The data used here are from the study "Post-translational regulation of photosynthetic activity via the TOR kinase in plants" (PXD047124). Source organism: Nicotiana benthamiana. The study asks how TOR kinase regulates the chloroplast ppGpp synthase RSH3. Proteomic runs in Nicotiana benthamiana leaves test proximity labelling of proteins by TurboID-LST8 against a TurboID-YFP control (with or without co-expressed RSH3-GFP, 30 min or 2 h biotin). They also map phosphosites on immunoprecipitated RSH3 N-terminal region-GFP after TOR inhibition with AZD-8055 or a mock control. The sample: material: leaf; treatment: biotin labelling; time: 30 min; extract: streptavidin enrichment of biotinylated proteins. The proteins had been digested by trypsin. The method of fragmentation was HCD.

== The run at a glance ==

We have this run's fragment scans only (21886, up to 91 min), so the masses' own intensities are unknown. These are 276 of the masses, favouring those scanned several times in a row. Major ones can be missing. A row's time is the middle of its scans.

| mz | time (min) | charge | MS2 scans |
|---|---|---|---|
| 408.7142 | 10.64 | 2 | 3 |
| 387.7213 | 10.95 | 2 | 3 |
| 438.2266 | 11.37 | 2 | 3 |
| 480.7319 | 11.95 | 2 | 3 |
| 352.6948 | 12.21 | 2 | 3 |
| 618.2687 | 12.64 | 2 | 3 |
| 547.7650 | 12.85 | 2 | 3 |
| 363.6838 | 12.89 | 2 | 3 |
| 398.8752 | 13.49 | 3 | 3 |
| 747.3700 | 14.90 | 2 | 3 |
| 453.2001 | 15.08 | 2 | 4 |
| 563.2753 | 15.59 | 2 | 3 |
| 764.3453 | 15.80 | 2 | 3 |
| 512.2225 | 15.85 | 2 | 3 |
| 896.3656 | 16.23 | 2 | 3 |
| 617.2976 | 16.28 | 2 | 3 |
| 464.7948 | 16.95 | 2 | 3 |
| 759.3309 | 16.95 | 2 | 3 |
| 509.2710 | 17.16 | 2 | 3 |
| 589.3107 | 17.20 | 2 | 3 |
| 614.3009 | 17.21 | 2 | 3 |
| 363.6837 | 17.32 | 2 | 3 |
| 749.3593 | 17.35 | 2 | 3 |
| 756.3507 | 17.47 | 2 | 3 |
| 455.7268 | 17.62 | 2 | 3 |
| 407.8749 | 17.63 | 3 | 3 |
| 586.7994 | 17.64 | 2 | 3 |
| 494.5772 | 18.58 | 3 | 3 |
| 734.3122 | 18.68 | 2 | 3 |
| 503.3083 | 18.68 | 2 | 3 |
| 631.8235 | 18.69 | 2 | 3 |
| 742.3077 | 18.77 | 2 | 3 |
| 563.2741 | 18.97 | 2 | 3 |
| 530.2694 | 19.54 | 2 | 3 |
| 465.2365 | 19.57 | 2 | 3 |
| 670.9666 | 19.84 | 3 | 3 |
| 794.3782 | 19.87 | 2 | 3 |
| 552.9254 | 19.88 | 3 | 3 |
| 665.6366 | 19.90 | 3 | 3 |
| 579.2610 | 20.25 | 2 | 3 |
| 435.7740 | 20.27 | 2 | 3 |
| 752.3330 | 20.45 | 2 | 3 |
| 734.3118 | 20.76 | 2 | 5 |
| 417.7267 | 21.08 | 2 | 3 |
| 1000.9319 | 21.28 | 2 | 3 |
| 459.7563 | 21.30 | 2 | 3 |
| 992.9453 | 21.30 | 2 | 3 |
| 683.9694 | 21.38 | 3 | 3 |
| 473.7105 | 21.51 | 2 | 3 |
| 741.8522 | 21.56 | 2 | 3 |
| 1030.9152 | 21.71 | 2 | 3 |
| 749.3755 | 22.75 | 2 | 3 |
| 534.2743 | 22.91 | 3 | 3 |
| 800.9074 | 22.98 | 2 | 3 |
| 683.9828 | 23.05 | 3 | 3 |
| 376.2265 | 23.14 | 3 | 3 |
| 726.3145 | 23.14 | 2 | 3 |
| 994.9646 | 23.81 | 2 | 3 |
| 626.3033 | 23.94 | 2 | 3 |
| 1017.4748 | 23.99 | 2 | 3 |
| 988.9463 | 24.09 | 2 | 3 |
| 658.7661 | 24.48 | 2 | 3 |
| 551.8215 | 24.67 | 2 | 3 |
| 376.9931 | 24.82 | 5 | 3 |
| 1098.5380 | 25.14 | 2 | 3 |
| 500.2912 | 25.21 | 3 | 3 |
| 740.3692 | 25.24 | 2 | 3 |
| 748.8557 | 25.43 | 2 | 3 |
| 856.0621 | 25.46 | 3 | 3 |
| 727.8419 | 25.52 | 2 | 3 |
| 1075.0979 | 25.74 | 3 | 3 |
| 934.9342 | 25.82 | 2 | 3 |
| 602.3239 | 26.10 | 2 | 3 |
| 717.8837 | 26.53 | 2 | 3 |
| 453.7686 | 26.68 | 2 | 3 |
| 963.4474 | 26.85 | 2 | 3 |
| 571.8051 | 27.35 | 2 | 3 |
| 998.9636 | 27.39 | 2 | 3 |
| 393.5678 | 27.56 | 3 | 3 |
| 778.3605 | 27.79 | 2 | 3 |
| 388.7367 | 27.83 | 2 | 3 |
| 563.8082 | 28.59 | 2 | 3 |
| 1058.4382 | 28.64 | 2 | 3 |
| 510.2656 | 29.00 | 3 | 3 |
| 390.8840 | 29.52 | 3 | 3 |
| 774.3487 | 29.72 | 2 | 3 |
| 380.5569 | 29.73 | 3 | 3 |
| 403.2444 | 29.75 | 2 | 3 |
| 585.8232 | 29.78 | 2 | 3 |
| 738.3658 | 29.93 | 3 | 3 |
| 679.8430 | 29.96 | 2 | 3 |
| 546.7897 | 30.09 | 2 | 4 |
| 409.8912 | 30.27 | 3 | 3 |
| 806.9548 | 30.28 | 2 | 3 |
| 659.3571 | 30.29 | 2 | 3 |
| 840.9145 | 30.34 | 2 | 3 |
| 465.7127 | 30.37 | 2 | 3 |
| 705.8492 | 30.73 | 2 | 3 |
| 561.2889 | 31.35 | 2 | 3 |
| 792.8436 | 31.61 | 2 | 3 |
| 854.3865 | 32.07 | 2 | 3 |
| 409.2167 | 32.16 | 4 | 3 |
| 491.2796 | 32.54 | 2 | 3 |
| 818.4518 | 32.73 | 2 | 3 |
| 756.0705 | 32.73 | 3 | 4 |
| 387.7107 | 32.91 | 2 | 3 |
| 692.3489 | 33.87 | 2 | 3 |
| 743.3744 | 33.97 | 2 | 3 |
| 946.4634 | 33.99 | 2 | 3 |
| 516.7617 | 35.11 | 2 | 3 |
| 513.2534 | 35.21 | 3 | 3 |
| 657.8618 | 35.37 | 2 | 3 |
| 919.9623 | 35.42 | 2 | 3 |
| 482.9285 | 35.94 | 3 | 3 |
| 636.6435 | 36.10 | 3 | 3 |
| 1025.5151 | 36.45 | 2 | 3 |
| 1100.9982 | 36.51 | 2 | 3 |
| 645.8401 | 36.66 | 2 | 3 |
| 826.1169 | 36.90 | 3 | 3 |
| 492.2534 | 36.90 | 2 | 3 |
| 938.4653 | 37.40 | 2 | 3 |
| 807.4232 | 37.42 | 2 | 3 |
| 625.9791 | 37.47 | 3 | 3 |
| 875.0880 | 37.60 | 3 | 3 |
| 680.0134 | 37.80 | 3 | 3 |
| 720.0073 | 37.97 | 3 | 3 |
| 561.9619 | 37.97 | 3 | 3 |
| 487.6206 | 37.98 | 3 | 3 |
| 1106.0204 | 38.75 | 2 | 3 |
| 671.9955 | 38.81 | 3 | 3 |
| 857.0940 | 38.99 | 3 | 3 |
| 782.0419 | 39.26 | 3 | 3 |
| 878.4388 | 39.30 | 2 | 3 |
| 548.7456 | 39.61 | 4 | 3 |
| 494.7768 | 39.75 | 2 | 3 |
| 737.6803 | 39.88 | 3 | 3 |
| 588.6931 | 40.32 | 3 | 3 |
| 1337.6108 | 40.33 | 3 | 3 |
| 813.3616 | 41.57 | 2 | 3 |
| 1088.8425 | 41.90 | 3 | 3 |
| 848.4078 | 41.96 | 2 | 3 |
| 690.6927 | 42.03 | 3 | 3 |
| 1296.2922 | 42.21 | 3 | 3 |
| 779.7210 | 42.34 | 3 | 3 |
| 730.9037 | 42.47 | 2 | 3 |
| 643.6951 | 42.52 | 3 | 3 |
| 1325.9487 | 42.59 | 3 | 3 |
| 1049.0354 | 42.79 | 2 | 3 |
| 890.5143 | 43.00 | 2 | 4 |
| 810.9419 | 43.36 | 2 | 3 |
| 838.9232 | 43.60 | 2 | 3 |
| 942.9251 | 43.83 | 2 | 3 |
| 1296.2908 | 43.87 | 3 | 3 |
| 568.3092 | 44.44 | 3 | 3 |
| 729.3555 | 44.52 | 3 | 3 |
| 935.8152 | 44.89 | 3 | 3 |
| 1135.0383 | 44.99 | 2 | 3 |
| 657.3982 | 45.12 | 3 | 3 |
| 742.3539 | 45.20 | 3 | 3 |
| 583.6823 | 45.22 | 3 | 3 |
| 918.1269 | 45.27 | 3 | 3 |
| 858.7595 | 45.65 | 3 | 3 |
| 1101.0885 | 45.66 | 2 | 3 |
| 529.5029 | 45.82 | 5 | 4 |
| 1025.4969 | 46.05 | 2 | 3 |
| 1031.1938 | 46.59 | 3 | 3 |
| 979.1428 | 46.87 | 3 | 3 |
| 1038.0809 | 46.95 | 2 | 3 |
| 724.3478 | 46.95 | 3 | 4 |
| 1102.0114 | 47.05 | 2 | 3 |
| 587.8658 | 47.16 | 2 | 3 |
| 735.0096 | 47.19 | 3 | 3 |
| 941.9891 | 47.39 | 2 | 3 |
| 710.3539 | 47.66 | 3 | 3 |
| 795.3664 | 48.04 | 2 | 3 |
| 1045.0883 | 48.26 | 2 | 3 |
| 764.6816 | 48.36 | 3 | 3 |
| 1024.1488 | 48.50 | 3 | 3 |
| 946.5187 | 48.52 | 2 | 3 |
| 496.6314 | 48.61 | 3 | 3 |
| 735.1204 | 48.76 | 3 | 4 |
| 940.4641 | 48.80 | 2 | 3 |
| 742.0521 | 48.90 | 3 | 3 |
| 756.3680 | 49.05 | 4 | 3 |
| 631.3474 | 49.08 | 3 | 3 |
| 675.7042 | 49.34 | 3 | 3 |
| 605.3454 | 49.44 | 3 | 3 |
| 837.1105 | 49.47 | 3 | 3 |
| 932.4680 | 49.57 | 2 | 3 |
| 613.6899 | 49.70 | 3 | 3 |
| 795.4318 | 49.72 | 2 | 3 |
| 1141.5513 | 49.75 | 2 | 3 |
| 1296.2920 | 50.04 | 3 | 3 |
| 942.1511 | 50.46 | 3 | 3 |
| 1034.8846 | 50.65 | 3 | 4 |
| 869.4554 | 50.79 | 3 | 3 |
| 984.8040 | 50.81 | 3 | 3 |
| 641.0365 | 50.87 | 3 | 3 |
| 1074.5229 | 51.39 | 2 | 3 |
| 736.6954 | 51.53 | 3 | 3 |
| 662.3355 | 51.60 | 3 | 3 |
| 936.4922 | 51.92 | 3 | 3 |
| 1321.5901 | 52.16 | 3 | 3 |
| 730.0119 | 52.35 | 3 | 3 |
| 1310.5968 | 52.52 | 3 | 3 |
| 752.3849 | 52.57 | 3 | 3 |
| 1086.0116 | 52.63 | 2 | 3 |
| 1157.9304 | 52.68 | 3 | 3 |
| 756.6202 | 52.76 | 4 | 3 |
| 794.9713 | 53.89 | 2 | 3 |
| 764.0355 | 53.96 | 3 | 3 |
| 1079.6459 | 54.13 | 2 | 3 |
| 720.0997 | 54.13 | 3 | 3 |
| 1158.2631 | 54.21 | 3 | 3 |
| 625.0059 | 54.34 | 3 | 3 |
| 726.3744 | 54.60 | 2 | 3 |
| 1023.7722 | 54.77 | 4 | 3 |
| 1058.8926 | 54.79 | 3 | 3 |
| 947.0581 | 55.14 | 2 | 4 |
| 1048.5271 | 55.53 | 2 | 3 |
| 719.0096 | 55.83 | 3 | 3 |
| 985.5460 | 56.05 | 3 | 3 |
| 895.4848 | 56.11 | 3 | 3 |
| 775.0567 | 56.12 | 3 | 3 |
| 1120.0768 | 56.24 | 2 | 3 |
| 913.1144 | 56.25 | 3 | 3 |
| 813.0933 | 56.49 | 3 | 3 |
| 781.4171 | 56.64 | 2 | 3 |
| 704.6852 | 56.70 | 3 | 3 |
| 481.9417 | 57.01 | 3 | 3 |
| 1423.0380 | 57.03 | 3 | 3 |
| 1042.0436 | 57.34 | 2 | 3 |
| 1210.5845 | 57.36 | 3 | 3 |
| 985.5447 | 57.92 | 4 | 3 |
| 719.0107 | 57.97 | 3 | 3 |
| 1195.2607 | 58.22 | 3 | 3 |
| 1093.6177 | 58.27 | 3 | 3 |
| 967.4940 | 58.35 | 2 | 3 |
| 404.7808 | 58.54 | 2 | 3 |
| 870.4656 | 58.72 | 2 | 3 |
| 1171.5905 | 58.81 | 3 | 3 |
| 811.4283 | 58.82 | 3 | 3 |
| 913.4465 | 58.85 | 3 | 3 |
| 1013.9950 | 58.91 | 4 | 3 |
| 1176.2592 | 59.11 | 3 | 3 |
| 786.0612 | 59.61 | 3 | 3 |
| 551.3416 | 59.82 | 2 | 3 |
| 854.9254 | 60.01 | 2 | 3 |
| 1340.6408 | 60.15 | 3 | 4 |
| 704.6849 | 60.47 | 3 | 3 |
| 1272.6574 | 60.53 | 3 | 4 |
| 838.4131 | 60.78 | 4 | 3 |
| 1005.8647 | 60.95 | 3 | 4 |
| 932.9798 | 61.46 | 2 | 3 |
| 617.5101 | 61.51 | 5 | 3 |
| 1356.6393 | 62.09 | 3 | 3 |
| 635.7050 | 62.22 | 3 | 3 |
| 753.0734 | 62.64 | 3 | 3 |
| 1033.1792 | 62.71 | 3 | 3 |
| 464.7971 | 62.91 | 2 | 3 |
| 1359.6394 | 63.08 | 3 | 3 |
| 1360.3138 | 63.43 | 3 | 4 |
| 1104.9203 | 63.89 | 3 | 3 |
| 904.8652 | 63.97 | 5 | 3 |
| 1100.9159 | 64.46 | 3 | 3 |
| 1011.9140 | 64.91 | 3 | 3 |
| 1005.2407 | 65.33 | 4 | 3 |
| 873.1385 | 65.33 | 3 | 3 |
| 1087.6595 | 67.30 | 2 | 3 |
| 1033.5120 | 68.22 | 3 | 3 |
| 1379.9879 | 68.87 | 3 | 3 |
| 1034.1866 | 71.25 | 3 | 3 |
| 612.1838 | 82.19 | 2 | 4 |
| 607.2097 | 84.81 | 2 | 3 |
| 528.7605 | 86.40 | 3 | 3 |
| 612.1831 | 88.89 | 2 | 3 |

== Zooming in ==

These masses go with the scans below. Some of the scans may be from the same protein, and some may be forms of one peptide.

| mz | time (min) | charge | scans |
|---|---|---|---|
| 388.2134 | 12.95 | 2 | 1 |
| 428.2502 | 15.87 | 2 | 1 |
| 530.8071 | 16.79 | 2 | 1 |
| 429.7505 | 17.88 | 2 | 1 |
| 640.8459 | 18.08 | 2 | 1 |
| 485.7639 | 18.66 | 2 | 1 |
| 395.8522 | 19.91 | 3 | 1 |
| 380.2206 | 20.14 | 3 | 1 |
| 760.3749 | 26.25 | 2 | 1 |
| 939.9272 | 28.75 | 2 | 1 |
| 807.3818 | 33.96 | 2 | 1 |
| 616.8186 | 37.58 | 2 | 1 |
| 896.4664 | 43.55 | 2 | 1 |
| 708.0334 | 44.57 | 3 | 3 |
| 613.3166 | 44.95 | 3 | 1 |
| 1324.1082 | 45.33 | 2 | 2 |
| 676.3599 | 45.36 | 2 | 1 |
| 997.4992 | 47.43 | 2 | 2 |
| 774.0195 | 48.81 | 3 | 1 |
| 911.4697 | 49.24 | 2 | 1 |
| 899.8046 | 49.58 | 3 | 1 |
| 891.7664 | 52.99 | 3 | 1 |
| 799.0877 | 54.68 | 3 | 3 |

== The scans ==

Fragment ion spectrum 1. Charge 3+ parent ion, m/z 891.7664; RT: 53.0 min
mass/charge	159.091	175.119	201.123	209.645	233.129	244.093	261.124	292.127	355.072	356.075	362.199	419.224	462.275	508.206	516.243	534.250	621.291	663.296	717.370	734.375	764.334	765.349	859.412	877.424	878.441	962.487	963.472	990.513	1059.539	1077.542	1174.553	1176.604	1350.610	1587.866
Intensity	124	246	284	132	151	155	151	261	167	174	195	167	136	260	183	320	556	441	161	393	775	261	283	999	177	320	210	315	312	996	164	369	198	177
Fragment assignments:
y3 +NTK 362.199
y4 +G 419.224
y5 +N[+0.9840] 534.250
y6 +E 663.296
y7 +T 764.334
y8 +L 877.424
y9 +L 990.513
y10 +S 1077.542
y11 +V 1176.604
b4 508.206
b5 +L 621.291
b6 +I 734.375
b8 +DI 962.487
b12 1350.610
y5-H2O 516.243
y8-H2O 859.412
y10-H2O 1059.539
internal IS 201.123
internal YQ 292.127
Suggested sequence: TDYQLIDISEDGFVSLLTEN[+0.9840]GNTK (prob. 98%)
Protein: Eukaryotic translation initiation factor 5A (LOC104234937, A0A1U7XB63, Nicotiana sylvestris)

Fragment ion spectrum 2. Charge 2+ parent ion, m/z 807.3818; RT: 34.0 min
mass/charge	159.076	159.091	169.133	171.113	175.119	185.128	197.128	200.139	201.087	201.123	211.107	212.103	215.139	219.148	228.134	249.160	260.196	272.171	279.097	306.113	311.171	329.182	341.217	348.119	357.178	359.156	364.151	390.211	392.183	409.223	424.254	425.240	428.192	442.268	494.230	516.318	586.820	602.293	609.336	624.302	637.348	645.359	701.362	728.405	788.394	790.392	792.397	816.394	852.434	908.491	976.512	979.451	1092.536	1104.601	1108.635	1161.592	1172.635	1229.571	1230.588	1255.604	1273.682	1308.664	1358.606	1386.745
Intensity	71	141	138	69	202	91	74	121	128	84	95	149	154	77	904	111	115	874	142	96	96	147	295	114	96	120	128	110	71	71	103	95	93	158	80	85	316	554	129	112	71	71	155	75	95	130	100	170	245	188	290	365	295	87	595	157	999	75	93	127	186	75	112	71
Fragment assignments:
y3 +GWK 390.211
y5 +PD 602.293
y6 +V 701.362
y7 +D 816.394
y8 +Y 979.451
y9 +I 1092.536
y10 +Y 1255.604
b2 +AS 159.076
b4 +AE 359.156
b3-H2O 212.103
imm(W) 159.091
Suggested sequence: ASAEYIYDVPDGWK (prob. 99%)
Protein: Thylakoid lumenal 19 kDa protein, chloroplastic-like (LOC107763119, A0A1S3XBA9, Nicotiana tabacum)

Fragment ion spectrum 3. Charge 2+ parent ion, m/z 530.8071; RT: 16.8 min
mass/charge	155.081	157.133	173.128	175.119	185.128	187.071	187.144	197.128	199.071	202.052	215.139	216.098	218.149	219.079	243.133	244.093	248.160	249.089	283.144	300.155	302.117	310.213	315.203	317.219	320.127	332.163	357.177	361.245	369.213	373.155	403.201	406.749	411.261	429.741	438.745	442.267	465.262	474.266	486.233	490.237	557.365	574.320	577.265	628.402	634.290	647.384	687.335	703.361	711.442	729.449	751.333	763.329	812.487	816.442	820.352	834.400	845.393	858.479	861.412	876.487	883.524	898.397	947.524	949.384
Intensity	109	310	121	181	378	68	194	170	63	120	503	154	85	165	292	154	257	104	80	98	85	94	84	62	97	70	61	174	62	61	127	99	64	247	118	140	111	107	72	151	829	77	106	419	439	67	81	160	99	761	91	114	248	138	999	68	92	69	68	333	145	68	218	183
Fragment assignments:
y2 +TK 248.160
y3 +I 361.245
y5 +PV 557.365
y6 +A 628.402
y7 +T 729.449
y8 +M[+15.9949] 876.487
y8++ 438.745
y9 +A 947.524
y9++ 474.266
b2 +IA 185.128
b3 +M[+15.9949] 332.163
y7-H2O 711.442
y8-CH4SO 812.487
y8-H2O 858.479
y8-CH4SO++ 406.749
y8-H2O++ 429.741
y9-CH4SO 883.524
y9-CH4SO++ 442.267
y9-H2O++ 465.262
b4-CH4SO 369.213
b5-H2O 486.233
a2 157.133
internal AM[+15.9949]T-H2O 302.117
internal PVI 310.213
internal AM[+15.9949]T 320.127
internal PVIT 411.261
Suggested sequence: IAM[+15.9949]TAPVITK (prob. 99%)
Protein: Heme-binding-like protein At3g10130, chloroplastic (LOC104241533, A0A1U7Y6B4, Nicotiana sylvestris)
Likely also present: NELEDAAVAK [z=2] - y2 218.149, b2 244.093, y3 317.219, b3 357.177, y6 574.320, y7 703.361, y8 816.442

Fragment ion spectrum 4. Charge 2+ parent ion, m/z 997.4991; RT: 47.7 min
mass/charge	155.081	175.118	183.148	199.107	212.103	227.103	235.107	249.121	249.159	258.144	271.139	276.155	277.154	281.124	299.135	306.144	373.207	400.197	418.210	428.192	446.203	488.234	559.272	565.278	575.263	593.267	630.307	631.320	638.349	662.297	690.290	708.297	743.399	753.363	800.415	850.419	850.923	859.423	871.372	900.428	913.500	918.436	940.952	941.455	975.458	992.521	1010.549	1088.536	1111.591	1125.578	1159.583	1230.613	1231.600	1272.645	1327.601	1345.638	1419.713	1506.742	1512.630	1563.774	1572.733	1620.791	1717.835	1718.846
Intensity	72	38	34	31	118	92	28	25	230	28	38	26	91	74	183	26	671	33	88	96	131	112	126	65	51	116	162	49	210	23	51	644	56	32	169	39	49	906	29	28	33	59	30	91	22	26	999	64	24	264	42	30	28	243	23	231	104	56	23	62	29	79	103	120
Fragment assignments:
y2 +EK 276.155
y3 +P 373.207
y4 +D 488.234
y5 +A 559.272
y6 +A 630.307
y7 +L 743.399
y8 +G 800.415
y9 +L 913.500
y10 +P 1010.549
y11 +D 1125.578
y12 +F 1272.645
y13 +F 1419.713
y15 +GS 1563.774
y16 +G 1620.791
y17 +P 1717.835
y17++ 859.423
y18++ +Y 940.952
b2 +LY 277.154
b17 1718.846
y2-H2O 258.144
y17-H2O++ 850.419
a2 249.159
internal PG 155.081
internal PE-CO 199.107
internal PGG 212.103
internal PE 227.103
internal SF 235.107
internal PGGS 299.135
internal PGGSF 446.203
internal PGGSFF 593.267
y17-H2O++ iso1 850.923
Suggested sequence: LYPGGSFFDPLGLAADPEK (prob. 99%)
Protein: Chlorophyll a-b binding protein, chloroplastic (LOC104249763, A0A1U7Z0W2, Nicotiana sylvestris)

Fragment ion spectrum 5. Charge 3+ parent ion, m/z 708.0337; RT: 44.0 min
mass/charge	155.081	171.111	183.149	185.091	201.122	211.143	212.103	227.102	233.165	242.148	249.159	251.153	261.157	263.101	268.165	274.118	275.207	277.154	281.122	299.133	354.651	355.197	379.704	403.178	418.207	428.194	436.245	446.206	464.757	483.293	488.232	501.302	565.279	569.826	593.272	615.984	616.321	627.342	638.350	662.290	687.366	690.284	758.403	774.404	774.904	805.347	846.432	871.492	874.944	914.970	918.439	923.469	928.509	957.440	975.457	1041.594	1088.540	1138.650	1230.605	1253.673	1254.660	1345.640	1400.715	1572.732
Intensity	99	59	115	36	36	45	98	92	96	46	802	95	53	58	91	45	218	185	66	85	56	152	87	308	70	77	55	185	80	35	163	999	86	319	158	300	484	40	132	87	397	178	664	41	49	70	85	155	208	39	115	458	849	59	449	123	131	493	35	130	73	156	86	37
Compared with scan 4, this peptide measures about 128.10 Da heavier. Shared peaks include that scan's b2. Moved by the same mass: that scan's y3 to 501.302 (y4 here), y4 to 616.321 (y5 here), y5 to 687.366 (y6 here), y6 to 758.403 (y7 here), y7 to 871.492 (y8 here).
Fragment assignments:
y2 +KK 275.207
y4 +PE 501.302
y4++ 251.153
y5 +D 616.321
y6 +A 687.366
y7 +A 758.403
y7++ 379.704
y8 +L 871.492
y8++ 436.245
y9 +G 928.509
y9++ 464.757
y10 +L 1041.594
y11 +P 1138.650
y11++ 569.826
y12 +D 1253.673
y12++ 627.342
y14++ +FF 774.404
y16++ +GS 846.432
y17++ +G 874.944
y18++ +P 923.469
y18+++ 615.984
b2 +LY 277.154
y4-H2O 483.293
y4-H2O++ 242.148
a2 249.159
internal PG 155.081
internal LG 171.111
internal PL-CO 183.149
internal PL 211.143
internal PGG 212.103
internal PE 227.102
internal FD 263.101
internal PLG 268.165
internal PGGS 299.133
internal PEK 355.197
internal PGGSF 446.206
internal PGGSFF 593.272
y14++ iso1 774.904
Suggested sequence: LYPGGSFFDPLGLAADPEKK (prob. 99%)
Protein: Chlorophyll a-b binding protein, chloroplastic (LOC104249763, A0A1U7Z0W2, Nicotiana sylvestris)

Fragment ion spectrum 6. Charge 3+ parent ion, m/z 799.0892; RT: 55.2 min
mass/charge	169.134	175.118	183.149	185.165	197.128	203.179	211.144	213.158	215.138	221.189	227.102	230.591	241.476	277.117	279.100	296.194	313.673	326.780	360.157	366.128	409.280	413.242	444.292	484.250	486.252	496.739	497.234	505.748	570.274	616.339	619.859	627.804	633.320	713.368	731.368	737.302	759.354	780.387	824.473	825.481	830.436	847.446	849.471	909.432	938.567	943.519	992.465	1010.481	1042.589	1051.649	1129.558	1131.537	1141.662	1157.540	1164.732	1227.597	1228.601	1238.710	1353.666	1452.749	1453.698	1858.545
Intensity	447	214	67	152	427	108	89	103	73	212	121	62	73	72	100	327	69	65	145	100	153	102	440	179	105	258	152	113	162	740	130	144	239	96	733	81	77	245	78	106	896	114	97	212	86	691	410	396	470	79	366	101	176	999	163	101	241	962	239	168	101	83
Fragment assignments:
y1 +R 175.118
y4 +GIV 444.292
y6 +GD 616.339
y7 +D 731.368
y8 +V 830.436
y9 +L 943.519
y10 +V 1042.589
y11 +V 1141.662
y12 +P 1238.710
y12++ 619.859
b4 486.252
b5 +F 633.320
b6 +F 780.387
b7 +E 909.432
b8 +T 1010.481
b8++ 505.748
b9 +F 1157.540
b10++ +P 627.804
b11 +V 1353.666
b12 +V 1452.749
y7-H2O 713.368
b8-H2O 992.465
b8-H2O++ 496.739
b8-NH3++ 497.234
b9-H2O++ 570.274
a9 1129.558
internal PV-CO 169.134
internal VL-CO 185.165
internal PV 197.128
internal VL 213.158
internal FE 277.117
internal PVV 296.194
internal PVVL 409.280
Suggested sequence: RMPTFFETFPVVLVDGDGIVR (prob. 99%)
Protein: Photosystem II CP47 reaction center protein (psbB, Q3C1K3, Nicotiana sylvestris)

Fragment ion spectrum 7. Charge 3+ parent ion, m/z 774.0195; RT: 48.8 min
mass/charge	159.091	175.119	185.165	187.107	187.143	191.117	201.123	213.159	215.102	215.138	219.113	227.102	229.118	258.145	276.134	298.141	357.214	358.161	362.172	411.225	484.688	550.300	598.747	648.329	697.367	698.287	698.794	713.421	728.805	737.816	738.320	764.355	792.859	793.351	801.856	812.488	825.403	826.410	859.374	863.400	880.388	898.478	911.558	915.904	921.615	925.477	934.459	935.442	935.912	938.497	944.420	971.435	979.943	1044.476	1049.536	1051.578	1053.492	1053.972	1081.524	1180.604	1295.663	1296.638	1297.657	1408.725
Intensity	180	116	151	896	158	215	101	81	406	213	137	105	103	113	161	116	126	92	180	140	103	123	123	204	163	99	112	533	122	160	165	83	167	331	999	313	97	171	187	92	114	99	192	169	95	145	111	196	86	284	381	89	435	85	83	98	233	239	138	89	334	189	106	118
Fragment assignments:
y5 550.300
y6 +F 697.367
y7 +E 826.410
y8 +V 925.477
y14++ 801.856
y15++ +D 859.374
y16++ +I 915.904
y17++ +G 944.420
y18++ +A 979.943
y19++ +F 1053.492
b2 +DV 215.102
b3 +F 362.172
y2-NH3 258.145
y14-H2O++ 792.859
y14-NH3++ 793.351
y17-NH3++ 935.912
y18-NH3++ 971.435
y19-H2O++ 1044.476
a2 187.107
internal FA-CO 191.117
internal ID-CO 201.123
internal FA 219.113
internal ID 229.118
internal FQ 276.134
Suggested sequence: DVFAGIDPDLDAQVEFGAFQK with a calcium ion in place of two protons (+37.947 Da); the site is not settled (prob. 90%)
Protein: Photosystem II CP47 reaction center protein (psbB, Q3C1K3, Nicotiana sylvestris)

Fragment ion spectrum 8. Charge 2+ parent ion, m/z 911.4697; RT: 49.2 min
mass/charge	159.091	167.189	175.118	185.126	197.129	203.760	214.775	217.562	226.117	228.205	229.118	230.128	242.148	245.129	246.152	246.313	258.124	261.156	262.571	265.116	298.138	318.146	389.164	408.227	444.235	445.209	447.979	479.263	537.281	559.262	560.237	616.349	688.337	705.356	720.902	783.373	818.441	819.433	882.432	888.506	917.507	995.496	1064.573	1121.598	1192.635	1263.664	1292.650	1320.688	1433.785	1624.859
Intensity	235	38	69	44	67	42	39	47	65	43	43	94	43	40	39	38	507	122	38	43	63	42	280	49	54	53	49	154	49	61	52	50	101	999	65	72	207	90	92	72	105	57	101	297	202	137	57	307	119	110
Fragment assignments:
y2 +NK 261.156
y3 +F 408.227
y4 +A 479.263
y6 +PE 705.356
y7 +I 818.441
y8 +V 917.507
y9 +F 1064.573
y10 +G 1121.598
y11 +A 1192.635
y12 +A 1263.664
y13 +G 1320.688
y14 +L 1433.785
b2 +WA 258.124
b3 +M 389.164
y6-NH3 688.337
a2 230.128
internal LGA 242.148
internal ML 245.129
internal PEA 298.138
internal PEAF 445.209
imm(W) 159.091
Suggested sequence: WAMLGAAGFVIPEAFNK (prob. 99%)
Protein: Chlorophyll a-b binding protein, chloroplastic (LOC104230300, A0A1U7WVM1, Nicotiana sylvestris)

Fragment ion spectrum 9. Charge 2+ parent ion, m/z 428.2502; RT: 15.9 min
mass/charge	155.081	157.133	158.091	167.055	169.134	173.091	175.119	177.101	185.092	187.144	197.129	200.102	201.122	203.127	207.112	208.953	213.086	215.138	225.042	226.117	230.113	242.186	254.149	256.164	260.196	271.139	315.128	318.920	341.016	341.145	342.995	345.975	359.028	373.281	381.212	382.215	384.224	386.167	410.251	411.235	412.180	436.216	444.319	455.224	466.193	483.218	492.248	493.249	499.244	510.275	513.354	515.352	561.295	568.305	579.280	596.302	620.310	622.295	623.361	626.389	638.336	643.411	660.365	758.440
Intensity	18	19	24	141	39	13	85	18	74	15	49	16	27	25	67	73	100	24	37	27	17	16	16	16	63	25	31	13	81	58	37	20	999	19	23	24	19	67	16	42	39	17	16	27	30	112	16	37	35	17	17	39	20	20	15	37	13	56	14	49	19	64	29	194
Fragment assignments:
y2 +LK 260.196
y3 +I 373.281
y4 +A 444.319
y5 +A 515.352
y6 +Q 643.411
y7 +D 758.440
b2 +PD 213.086
b3 +Q 341.145
b4 +A 412.180
b5 +A 483.218
b6 +I 596.302
y2-H2O 242.186
y6-NH3 626.389
b5-NH3 466.193
b6-NH3 579.280
a2 185.092
a5 455.224
a6 568.305
internal AAI 256.164
internal QAA 271.139
internal DQA 315.128
internal QAAI 384.224
internal DQAA 386.167
Suggested sequence: PDQAAILK (prob. 99%)
Protein: Chlorophyll a-b binding protein, chloroplastic (LOC104230300, A0A1U7WVM1, Nicotiana sylvestris)

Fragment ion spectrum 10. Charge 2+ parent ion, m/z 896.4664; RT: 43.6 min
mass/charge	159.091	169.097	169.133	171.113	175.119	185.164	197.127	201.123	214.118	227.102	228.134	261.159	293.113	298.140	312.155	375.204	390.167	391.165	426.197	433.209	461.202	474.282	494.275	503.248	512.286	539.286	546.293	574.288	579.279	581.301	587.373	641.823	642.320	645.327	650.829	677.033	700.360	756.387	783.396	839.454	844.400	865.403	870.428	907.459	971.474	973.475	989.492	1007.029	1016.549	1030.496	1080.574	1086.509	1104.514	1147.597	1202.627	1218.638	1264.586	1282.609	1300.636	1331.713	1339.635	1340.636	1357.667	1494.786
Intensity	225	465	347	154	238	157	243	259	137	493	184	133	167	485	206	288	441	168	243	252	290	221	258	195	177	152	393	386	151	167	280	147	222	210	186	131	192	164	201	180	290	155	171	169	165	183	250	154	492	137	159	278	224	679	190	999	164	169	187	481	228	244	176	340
Fragment assignments:
y5 587.373
y9 1016.549
y10 +M 1147.597
y11 +A 1218.638
y12 +L 1331.713
y13 +Y 1494.786
b2 +AP 169.097
b3 +E 298.140
b4 +Y 461.202
b5 +L 574.288
b6 +A 645.327
b12-H2O 1300.636
a4 433.209
a5 546.293
internal PEY 390.167
internal PEYL 503.248
Suggested sequence: APEYLAMNESVLDLVK (prob. 90%)
Protein: Protein DJ-1 homolog D (LOC104230336, A0A1U7X3H2, Nicotiana sylvestris)

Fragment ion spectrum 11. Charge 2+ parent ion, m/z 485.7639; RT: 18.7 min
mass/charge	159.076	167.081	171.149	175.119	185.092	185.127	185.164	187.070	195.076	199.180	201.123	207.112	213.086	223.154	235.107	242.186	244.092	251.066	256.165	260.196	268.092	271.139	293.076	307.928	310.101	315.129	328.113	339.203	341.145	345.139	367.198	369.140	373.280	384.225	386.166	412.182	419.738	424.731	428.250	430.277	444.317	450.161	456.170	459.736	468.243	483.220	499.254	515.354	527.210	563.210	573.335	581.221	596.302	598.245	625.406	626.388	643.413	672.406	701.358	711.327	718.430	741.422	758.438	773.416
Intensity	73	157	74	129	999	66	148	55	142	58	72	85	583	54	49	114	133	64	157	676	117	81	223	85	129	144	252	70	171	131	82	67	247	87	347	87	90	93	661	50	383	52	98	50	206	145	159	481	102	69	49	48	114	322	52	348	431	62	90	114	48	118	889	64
Relative to scan 9, the neutral mass is about 115.03 Da heavier. Shared peaks include scan 9's y2, y3, y4, y5, y6 and y7. Shifted by that mass: that scan's b2 to 328.113 (b3 here), b3 to 456.170 (b4 here), b4 to 527.210 (b5 here), b5 to 598.245 (b6 here), b6 to 711.327 (b7 here).
Fragment assignments:
y2 +LK 260.196
y3 +I 373.280
y4 +A 444.317
y5 +A 515.354
y6 +Q 643.413
y7 +D 758.438
y8++ +P 428.250
b2 +DP 213.086
b3 +D 328.113
b4 +Q 456.170
b5 +A 527.210
b6 +A 598.245
b7 +I 711.327
y2-H2O 242.186
y6-NH3 626.388
y8-NH3++ 419.738
b2-H2O 195.076
b3-H2O 310.101
b6-NH3 581.221
a2 185.092
internal AI 185.127
internal DQ 244.092
internal AAI 256.165
internal QAA 271.139
internal DQA 315.129
internal PDQ 341.145
internal QAAI 384.225
internal DQAA 386.166
internal PDQA 412.182
internal PDQAA 483.220
internal PDQAAI 596.302
Suggested sequence: DPDQAAILK (prob. 99%)
Protein: Chlorophyll a-b binding protein, chloroplastic (LOC104230300, A0A1U7WVM1, Nicotiana sylvestris)

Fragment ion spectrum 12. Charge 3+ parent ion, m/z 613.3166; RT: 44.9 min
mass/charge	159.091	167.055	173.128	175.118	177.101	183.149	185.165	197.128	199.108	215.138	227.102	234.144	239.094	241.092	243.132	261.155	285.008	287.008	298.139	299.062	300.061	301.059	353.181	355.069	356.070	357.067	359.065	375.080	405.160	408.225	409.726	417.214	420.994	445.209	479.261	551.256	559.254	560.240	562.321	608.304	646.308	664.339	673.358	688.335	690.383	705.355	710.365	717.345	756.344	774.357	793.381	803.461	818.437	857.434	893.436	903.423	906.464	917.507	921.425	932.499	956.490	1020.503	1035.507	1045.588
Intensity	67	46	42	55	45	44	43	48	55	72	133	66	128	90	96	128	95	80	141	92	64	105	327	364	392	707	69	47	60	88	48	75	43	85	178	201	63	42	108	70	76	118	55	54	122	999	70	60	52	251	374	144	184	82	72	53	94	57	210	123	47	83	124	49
Against scan 8, the neutral mass is about 16.00 Da heavier. Recurring here: scan 8's y2, y3, y4, y6, y7 and y8. Shifted by that mass: scan 8's b3 to 405.160.
Fragment assignments:
y2 +NK 261.155
y3 +F 408.225
y4 +A 479.261
y5 +E 608.304
y6 +P 705.355
y6++ 353.181
y7 +I 818.437
y7++ 409.726
y8 +V 917.507
b3 +WAM[+15.9949] 405.160
b6 +LGA 646.308
b7 +A 717.345
b8 +G 774.357
b9 +F 921.425
b10 +V 1020.503
y6-NH3 688.335
b8-CH4SO 710.365
b8-H2O 756.344
b9-CH4SO 857.434
b9-H2O 903.423
a9 893.436
internal PEA 298.139
internal PEAF 445.209
internal PEAFN 559.254
imm(W) 159.091
Suggested sequence: WAM[+15.9949]LGAAGFVIPEAFNK (prob. 99%)
Protein: Chlorophyll a-b binding protein, chloroplastic (LOC104230300, A0A1U7WVM1, Nicotiana sylvestris)

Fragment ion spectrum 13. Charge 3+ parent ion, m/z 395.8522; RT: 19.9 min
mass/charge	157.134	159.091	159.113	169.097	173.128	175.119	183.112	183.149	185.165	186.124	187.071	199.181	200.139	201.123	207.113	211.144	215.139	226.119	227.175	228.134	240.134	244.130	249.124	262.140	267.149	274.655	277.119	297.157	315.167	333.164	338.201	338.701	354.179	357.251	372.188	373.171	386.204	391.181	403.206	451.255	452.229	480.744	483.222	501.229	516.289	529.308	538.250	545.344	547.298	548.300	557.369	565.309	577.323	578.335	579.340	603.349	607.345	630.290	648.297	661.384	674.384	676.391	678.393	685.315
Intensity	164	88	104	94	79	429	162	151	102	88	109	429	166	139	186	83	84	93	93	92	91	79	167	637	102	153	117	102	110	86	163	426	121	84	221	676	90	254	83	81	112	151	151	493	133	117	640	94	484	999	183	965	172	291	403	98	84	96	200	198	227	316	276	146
Fragment assignments:
y2 +DK 262.140
y3 +E 391.181
y4 +F 538.250
y5 +F 685.315
b2 +KG 186.124
b3 +E 315.167
b4 +G 372.188
b5 +E 501.229
b6 +F 648.297
y2-H2O 244.130
y3-H2O 373.171
b2-NH3 169.097
b3-H2O 297.157
b4-H2O 354.179
b5-H2O 483.222
b6-H2O 630.290
Suggested sequence: KGEGEFFEDK (prob. 99%)
Protein: 60S ribosomal protein L6-like isoform X1 (LOC104222608, A0A1U7WD54, Nicotiana sylvestris)

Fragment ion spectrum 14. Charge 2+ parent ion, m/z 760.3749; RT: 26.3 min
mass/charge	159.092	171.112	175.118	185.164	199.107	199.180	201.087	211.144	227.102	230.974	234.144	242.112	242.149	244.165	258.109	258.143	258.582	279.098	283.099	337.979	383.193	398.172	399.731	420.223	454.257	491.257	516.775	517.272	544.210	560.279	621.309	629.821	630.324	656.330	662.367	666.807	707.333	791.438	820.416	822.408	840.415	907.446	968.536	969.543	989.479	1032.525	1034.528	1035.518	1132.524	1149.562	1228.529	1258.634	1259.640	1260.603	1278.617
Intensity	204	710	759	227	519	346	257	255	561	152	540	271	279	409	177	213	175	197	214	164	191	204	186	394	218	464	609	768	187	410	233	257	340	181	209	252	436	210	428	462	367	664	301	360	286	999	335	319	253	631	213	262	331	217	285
Fragment assignments:
y2 +SK 234.144
y3 +W 420.223
y4 +A 491.257
y6 +SE 707.333
y7 +L 820.416
y8 +S 907.446
b2 +GL 171.112
b3 +A 242.149
y10-NH3 1132.524
y12-NH3++ 666.807
imm(W) 159.092
Suggested sequence: GLAENQSLSEAWSK (prob. 99%)
Protein: Photosystem II CP47 reaction center protein (psbB, Q3C1K3, Nicotiana sylvestris)

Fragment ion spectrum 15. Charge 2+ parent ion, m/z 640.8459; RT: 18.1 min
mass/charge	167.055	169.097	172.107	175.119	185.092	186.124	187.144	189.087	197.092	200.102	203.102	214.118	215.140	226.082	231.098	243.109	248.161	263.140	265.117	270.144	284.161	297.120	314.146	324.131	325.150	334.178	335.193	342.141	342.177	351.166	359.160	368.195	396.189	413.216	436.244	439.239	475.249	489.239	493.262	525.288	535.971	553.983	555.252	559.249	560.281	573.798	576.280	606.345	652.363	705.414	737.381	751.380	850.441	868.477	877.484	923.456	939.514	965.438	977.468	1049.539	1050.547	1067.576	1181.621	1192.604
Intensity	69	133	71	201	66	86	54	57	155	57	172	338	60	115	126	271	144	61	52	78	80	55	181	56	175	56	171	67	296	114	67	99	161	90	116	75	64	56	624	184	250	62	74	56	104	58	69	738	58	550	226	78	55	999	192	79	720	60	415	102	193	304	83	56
Fragment assignments:
y2 +TK 248.161
y3 +S 335.193
y4 +T 436.244
y5 +G 493.262
y6 +I 606.345
y7 +V 705.414
y8 +Y 868.477
y9 +A 939.514
y10 +Q 1067.576
y11 +N 1181.621
b2 +VN 214.118
b3 +Q 342.177
b4 +A 413.216
b5 +Y 576.280
y5-H2O 475.249
y10-NH3 1050.547
y10-H2O++ 525.288
b2-NH3 197.092
b3-NH3 325.150
b4-NH3 396.189
b5-NH3 559.249
a2 186.124
internal QA-CO 172.107
internal TS 189.087
internal QA 200.102
internal NQ 243.109
internal YV 263.140
internal NQA 314.146
internal AYV 334.178
Suggested sequence: VNQAYVIGTSTK (prob. 99%)
Protein: 60S ribosomal protein L6-like isoform X1 (LOC104222608, A0A1U7WD54, Nicotiana sylvestris)

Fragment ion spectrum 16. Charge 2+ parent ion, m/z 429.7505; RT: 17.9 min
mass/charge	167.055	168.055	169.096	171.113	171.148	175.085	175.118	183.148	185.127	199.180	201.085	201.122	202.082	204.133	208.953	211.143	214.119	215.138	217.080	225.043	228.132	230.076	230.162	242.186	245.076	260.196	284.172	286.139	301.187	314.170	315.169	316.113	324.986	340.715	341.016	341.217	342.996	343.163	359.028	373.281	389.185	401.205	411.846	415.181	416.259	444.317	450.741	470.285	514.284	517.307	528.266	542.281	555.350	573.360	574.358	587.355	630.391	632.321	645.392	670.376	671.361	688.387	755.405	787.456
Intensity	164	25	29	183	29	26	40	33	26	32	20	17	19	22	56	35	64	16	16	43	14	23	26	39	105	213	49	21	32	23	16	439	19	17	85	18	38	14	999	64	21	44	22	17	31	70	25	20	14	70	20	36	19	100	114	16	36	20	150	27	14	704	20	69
Fragment assignments:
y2 +IK 260.196
y3 +L 373.281
y4 +A 444.317
y5 +E 573.360
y6 +D 688.387
y7 +V 787.456
b2 +AV 171.113
b3 +D 286.139
b4 +E 415.181
y2-H2O 242.186
y5-H2O 555.350
y6-H2O 670.376
y6-NH3 671.361
internal EAL 314.170
internal DEA 316.113
Suggested sequence: AVDEALIK (prob. 99%)
Protein: 60S ribosomal protein L6-like isoform X1 (LOC104222608, A0A1U7WD54, Nicotiana sylvestris)

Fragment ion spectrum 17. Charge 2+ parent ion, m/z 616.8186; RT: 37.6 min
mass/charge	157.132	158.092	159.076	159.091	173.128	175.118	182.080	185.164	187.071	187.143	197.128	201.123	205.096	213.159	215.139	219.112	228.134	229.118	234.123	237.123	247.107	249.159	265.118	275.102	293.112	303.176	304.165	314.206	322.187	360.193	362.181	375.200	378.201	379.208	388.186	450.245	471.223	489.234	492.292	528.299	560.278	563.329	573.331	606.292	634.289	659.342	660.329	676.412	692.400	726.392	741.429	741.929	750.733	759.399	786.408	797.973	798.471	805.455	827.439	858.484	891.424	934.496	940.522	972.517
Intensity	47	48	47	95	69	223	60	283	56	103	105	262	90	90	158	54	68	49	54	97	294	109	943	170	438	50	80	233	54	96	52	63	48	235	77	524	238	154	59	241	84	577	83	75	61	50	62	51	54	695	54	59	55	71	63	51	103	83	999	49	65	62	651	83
Fragment assignments:
y1 +R 175.118
y2 +F 322.187
y3 +G 379.208
y4 +A 450.245
y5 +L 563.329
y6 +Y 726.392
y7 +T 827.439
y8 +L 940.522
b2 +EY 293.112
y1-NH3 158.092
y3-NH3 362.181
b2-H2O 275.102
b3-H2O 388.186
b4-H2O 489.234
a2 265.118
a3 378.201
internal LT-CO 187.143
internal LT-H2O 197.128
internal GF 205.096
internal LT 215.139
Suggested sequence: EYLTYLAGFR (prob. 99%)
Protein: Thylakoid lumenal 19 kDa protein, chloroplastic-like (LOC107763119, A0A1S3XBA9, Nicotiana tabacum)

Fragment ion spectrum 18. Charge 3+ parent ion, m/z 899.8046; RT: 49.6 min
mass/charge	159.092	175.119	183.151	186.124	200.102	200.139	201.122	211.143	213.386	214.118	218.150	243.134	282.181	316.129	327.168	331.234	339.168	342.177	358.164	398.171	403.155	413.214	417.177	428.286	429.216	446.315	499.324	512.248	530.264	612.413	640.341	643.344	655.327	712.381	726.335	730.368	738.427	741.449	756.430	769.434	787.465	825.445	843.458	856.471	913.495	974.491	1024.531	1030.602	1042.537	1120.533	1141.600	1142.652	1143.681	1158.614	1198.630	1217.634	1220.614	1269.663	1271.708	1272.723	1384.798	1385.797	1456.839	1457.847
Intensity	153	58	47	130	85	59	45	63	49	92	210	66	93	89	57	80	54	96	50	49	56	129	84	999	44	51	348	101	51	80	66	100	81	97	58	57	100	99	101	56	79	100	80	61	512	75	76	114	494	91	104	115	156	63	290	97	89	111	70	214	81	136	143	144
Fragment assignments:
y2 +AK 218.150
y3 +L 331.234
y4 +P 428.286
y5 +A 499.324
y6 +I 612.413
y7 +E 741.449
y8 +D 856.471
y9 +G 913.495
y10 +E 1042.537
y11 +V 1141.600
y12 +G 1198.630
y13 +A 1269.663
b2 +WE 316.129
b3 +T 417.177
b4 +L 530.264
b5 +L 643.344
b6 +L 756.430
b7 +S 843.458
y2-H2O 200.139
y2-NH3 201.122
y10-H2O 1024.531
b4-H2O 512.248
b6-H2O 738.427
b7-H2O 825.445
internal PL-CO 183.151
internal GAA 200.102
internal PL 211.143
internal EI 243.134
internal IAP 282.181
imm(W) 159.092
Suggested sequence: WETLLLSLGAAGSEAGVEGDEIAPLAK (prob. 99%)
Protein: Starch synthase, chloroplastic/amyloplastic (LOC104222724, A0A1U7VWZ3, Nicotiana sylvestris)
Likely also present: NVQALEIELQSQLALK [z=2] - b2 214.118, b3 342.177, b4 413.214, y7 787.465, y12 1384.798

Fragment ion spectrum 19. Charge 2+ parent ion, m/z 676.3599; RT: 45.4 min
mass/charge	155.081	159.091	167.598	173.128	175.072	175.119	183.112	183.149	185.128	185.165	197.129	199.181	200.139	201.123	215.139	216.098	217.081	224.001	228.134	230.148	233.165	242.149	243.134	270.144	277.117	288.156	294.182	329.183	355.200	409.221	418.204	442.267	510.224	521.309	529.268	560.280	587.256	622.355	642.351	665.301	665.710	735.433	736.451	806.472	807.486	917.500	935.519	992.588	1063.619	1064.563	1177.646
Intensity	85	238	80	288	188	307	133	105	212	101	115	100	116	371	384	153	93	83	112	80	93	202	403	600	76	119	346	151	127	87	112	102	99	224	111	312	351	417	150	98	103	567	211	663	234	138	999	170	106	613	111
Fragment assignments:
y2 +FK 294.182
y4 +NI 521.309
y5 +T 622.355
y6 +L 735.433
y7 +A 806.472
y8 +E 935.519
y9 +E 1064.563
y10 +L 1177.646
b2 +SS 175.072
b3 +L 288.156
y8-H2O 917.500
b3-H2O 270.144
internal SL-CO 173.128
internal SL-H2O 183.112
internal AL 185.128
internal LT-H2O 197.129
internal NI-CO 200.139
internal SL 201.123
internal LT 215.139
internal TN 216.098
internal NI 228.134
internal LE 243.134
internal LTN 329.183
internal LTNI 442.267
Suggested sequence: SSLEEALTNIFK (prob. 99%)
Protein: Proteasome activator subunit 4 isoform X1 (LOC104214177, A0A1U7VIF7, Nicotiana sylvestris)

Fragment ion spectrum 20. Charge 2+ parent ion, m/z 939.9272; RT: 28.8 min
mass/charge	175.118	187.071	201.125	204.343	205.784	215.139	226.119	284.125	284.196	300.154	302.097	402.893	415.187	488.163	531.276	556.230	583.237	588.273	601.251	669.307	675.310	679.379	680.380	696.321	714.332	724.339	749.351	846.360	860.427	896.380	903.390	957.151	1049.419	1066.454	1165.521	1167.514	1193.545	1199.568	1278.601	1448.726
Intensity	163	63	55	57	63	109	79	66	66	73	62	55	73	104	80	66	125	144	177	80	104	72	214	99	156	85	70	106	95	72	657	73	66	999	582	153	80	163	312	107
Fragment assignments:
y1 +R 175.118
y5 588.273
y6 +S 675.310
y8 +GN 846.360
y9 +G 903.390
y10 +Y 1066.454
y11 +V 1165.521
y12 +L 1278.601
y14 +GL 1448.726
b3 +DGQ[+0.9840] 302.097
b5 +EG 488.163
b6 +L 601.251
b7 +L 714.332
y10-NH3 1049.419
b6-H2O 583.237
b7-H2O 696.321
internal GQ[+0.9840] 187.071
internal GLL 284.196
internal EGL 300.154
Suggested sequence: DGQ[+0.9840]EGLLVYGGNSPSNDR (prob. 95%)
Protein: Nitrile-specifier protein 5-like (LOC104239929, A0A1U7Y167, Nicotiana sylvestris)

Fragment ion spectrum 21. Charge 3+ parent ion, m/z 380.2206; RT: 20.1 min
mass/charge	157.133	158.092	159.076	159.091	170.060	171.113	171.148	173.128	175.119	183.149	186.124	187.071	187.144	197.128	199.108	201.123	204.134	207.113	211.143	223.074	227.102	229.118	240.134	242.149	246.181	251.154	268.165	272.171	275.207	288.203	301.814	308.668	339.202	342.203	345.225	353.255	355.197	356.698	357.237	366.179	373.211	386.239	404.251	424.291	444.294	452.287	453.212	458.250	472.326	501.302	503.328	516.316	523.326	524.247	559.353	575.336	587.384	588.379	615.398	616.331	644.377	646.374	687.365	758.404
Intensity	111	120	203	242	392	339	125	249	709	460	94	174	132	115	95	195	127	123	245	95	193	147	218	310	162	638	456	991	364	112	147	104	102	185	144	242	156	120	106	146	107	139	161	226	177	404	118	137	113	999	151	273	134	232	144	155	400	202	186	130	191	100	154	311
Relative to scan 5, this peptide measures about 983.44 Da lighter. Recurring here: that scan's y2, y4, y4++, y5, y6 and y7.
Fragment assignments:
y2 +KK 275.207
y3 +E 404.251
y4 +P 501.302
y4++ 251.154
y5 +D 616.331
y5++ 308.668
y6 +A 687.365
y7 +A 758.404
b2 +PL 211.143
b3 +G 268.165
b5 +LA 452.287
b6 +A 523.326
y3-H2O 386.239
y4-H2O++ 242.149
a2 183.149
a5 424.291
internal PEK 355.197
Suggested sequence: PLGLAADPEKK (prob. 99%)
Protein: Chlorophyll a-b binding protein, chloroplastic (LOC104249763, A0A1U7Z0W2, Nicotiana sylvestris)

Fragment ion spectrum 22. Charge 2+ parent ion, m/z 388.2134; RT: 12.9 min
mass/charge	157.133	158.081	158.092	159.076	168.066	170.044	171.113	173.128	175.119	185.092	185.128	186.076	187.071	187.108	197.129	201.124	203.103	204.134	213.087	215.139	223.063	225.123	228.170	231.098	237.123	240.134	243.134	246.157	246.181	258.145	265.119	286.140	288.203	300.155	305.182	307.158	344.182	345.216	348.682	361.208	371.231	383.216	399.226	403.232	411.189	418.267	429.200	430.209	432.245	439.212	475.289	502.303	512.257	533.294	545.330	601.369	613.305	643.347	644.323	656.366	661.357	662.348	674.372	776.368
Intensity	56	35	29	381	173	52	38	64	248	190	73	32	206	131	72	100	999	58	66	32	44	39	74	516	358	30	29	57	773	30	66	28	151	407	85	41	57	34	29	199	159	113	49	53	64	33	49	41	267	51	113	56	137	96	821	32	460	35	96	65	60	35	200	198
Fragment assignments:
y2 +VK 246.181
y3 +D 361.208
y4 +A 432.245
y5 +L 545.330
y6 +E 674.372
b2 +TE 231.098
b3 +L 344.182
y2-H2O 228.170
y6-H2O 656.366
b2-H2O 213.087
a2 203.103
internal LA-CO 157.133
internal AD-CO 159.076
internal LA 185.128
internal AD 187.071
internal EL-CO 215.139
internal EL-H2O 225.123
internal EL 243.134
internal ADV 286.140
internal LAD 300.155
internal LADV 399.226
internal ELAD 429.200
Suggested sequence: TELADVK (prob. 99%)
Protein: Chlorophyll a-b binding protein, chloroplastic (LOC104249763, A0A1U7Z0W2, Nicotiana sylvestris)

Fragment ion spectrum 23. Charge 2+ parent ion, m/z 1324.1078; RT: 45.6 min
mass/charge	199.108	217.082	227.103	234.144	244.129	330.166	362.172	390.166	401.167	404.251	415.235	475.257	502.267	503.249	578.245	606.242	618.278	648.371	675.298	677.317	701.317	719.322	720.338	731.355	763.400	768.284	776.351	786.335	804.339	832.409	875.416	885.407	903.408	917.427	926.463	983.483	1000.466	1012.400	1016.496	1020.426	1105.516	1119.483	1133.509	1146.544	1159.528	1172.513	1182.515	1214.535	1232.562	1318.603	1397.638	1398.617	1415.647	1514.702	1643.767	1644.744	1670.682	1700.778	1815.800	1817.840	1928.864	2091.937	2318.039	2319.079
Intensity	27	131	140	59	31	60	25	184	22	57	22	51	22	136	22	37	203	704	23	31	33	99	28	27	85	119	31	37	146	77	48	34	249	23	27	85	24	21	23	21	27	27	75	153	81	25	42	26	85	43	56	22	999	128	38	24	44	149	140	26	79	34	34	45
Fragment assignments:
y2 +SK 234.144
y4 +GL 404.251
y6 +PF 648.371
y7 +D 763.400
y8 +Y 926.463
y9 +G 983.483
y10 +Y 1146.544
y12 +GD 1318.603
y13 +P 1415.647
y14 +V 1514.702
y15 +E 1643.767
y16 +G 1700.778
y17 +N[+0.9840] 1815.800
y18 +L 1928.864
y19 +Y 2091.937
y21 +PE 2318.039
y21++ 1159.528
b2 +SE 217.082
b3 +I 330.166
b6 +PEY 719.322
b7 +L 832.409
b10 +N[+0.9840]GE 1133.509
b11 +V 1232.562
y13-H2O 1397.638
y13-NH3 1398.617
b6-H2O 701.317
internal PE-CO 199.108
internal PE 227.103
internal PEY 390.166
internal N[+0.9840]GEV 401.167
internal PFGL 415.235
internal PFGLS 502.267
internal IPEY 503.249
internal PEYLN[+0.9840] 618.278
internal PEYLN[+0.9840]G 675.298
Suggested sequence: SEIPEYLN[+0.9840]GEVPGDYGYDPFGLSK (prob. 99%)
Protein: Chlorophyll a-b binding protein, chloroplastic (LOC104230300, A0A1U7WVM1, Nicotiana sylvestris)

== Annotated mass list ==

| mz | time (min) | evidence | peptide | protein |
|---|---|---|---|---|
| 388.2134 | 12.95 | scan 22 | TELADVK | Chlorophyll a-b binding protein, chloroplastic (A0A1U7Z0W2) |
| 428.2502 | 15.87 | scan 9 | PDQAAILK | Chlorophyll a-b binding protein, chloroplastic (A0A1U7WVM1) |
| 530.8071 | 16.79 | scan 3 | IAM[+15.9949]TAPVITK | Heme-binding-like protein At3g10130, chloroplastic (A0A1U7Y6B4) |
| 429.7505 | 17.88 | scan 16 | AVDEALIK | 60S ribosomal protein L6-like isoform X1 (A0A1U7WD54) |
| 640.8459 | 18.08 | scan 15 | VNQAYVIGTSTK | 60S ribosomal protein L6-like isoform X1 (A0A1U7WD54) |
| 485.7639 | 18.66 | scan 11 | DPDQAAILK | Chlorophyll a-b binding protein, chloroplastic (A0A1U7WVM1) |
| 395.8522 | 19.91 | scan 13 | KGEGEFFEDK | 60S ribosomal protein L6-like isoform X1 (A0A1U7WD54) |
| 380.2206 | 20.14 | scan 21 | PLGLAADPEKK | Chlorophyll a-b binding protein, chloroplastic (A0A1U7Z0W2) |
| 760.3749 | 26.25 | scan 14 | GLAENQSLSEAWSK | psbB |
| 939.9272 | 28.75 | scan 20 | DGQ[+0.9840]EGLLVYGGNSPSNDR | Nitrile-specifier protein 5-like (A0A1U7Y167) |
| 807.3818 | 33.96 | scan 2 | ASAEYIYDVPDGWK | Thylakoid lumenal 19 kDa protein, chloroplastic-like (A0A1S3XBA9) |
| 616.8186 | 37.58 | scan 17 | EYLTYLAGFR | Thylakoid lumenal 19 kDa protein, chloroplastic-like (A0A1S3XBA9) |
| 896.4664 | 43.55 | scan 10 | APEYLAMNESVLDLVK | Protein DJ-1 homolog D (A0A1U7X3H2) |
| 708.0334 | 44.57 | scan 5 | LYPGGSFFDPLGLAADPEKK | Chlorophyll a-b binding protein, chloroplastic (A0A1U7Z0W2) |
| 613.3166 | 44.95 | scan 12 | WAM[+15.9949]LGAAGFVIPEAFNK | Chlorophyll a-b binding protein, chloroplastic (A0A1U7WVM1) |
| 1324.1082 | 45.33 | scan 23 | SEIPEYLN[+0.9840]GEVPGDYGYDPFGLSK | Chlorophyll a-b binding protein, chloroplastic (A0A1U7WVM1) |
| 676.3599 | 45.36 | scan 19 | SSLEEALTNIFK | Proteasome activator subunit 4 isoform X1 (A0A1U7VIF7) |
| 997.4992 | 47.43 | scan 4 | LYPGGSFFDPLGLAADPEK | Chlorophyll a-b binding protein, chloroplastic (A0A1U7Z0W2) |
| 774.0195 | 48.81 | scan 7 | DVFAGIDPDLDAQVEFGAFQK with a calcium ion in place of two protons (+37.947 Da); the site is not settled | psbB |
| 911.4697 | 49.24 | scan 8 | WAMLGAAGFVIPEAFNK | Chlorophyll a-b binding protein, chloroplastic (A0A1U7WVM1) |
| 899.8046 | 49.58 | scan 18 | WETLLLSLGAAGSEAGVEGDEIAPLAK | Starch synthase, chloroplastic/amyloplastic (A0A1U7VWZ3) |
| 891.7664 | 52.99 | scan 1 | TDYQLIDISEDGFVSLLTEN[+0.9840]GNTK | Eukaryotic translation initiation factor 5A (A0A1U7XB63) |
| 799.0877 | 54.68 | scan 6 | RMPTFFETFPVVLVDGDGIVR | psbB |

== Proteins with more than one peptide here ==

- Scans 2 and 17: 2 peptides of Thylakoid lumenal 19 kDa protein, chloroplastic-like (LOC107763119, A0A1S3XBA9, Nicotiana tabacum). These scans cover residues 101-114 and 142-151 of its 246 residues.
- Scans 4, 5, 21 and 22: 4 peptides of Chlorophyll a-b binding protein, chloroplastic (LOC104249763, A0A1U7Z0W2, Nicotiana sylvestris). These scans cover residues 107-113 and 209-228 of its 284 residues.
- Scans 6, 7 and 14: 3 peptides of Photosystem II CP47 reaction center protein (psbB, Q3C1K3, Nicotiana sylvestris). These scans cover residues 291-304, 358-378 and 477-497 of its 508 residues.
- Scans 8, 9, 11, 12 and 23: 4 peptides of Chlorophyll a-b binding protein, chloroplastic (LOC104230300, A0A1U7WVM1, Nicotiana sylvestris). These scans cover residues 84-107, 125-141 and 219-227 of its 285 residues.
- Scans 13, 15 and 16: 3 peptides of 60S ribosomal protein L6-like isoform X1 (LOC104222608, A0A1U7WD54, Nicotiana sylvestris). These scans cover residues 130-141, 167-176 and 194-201 of its 230 residues.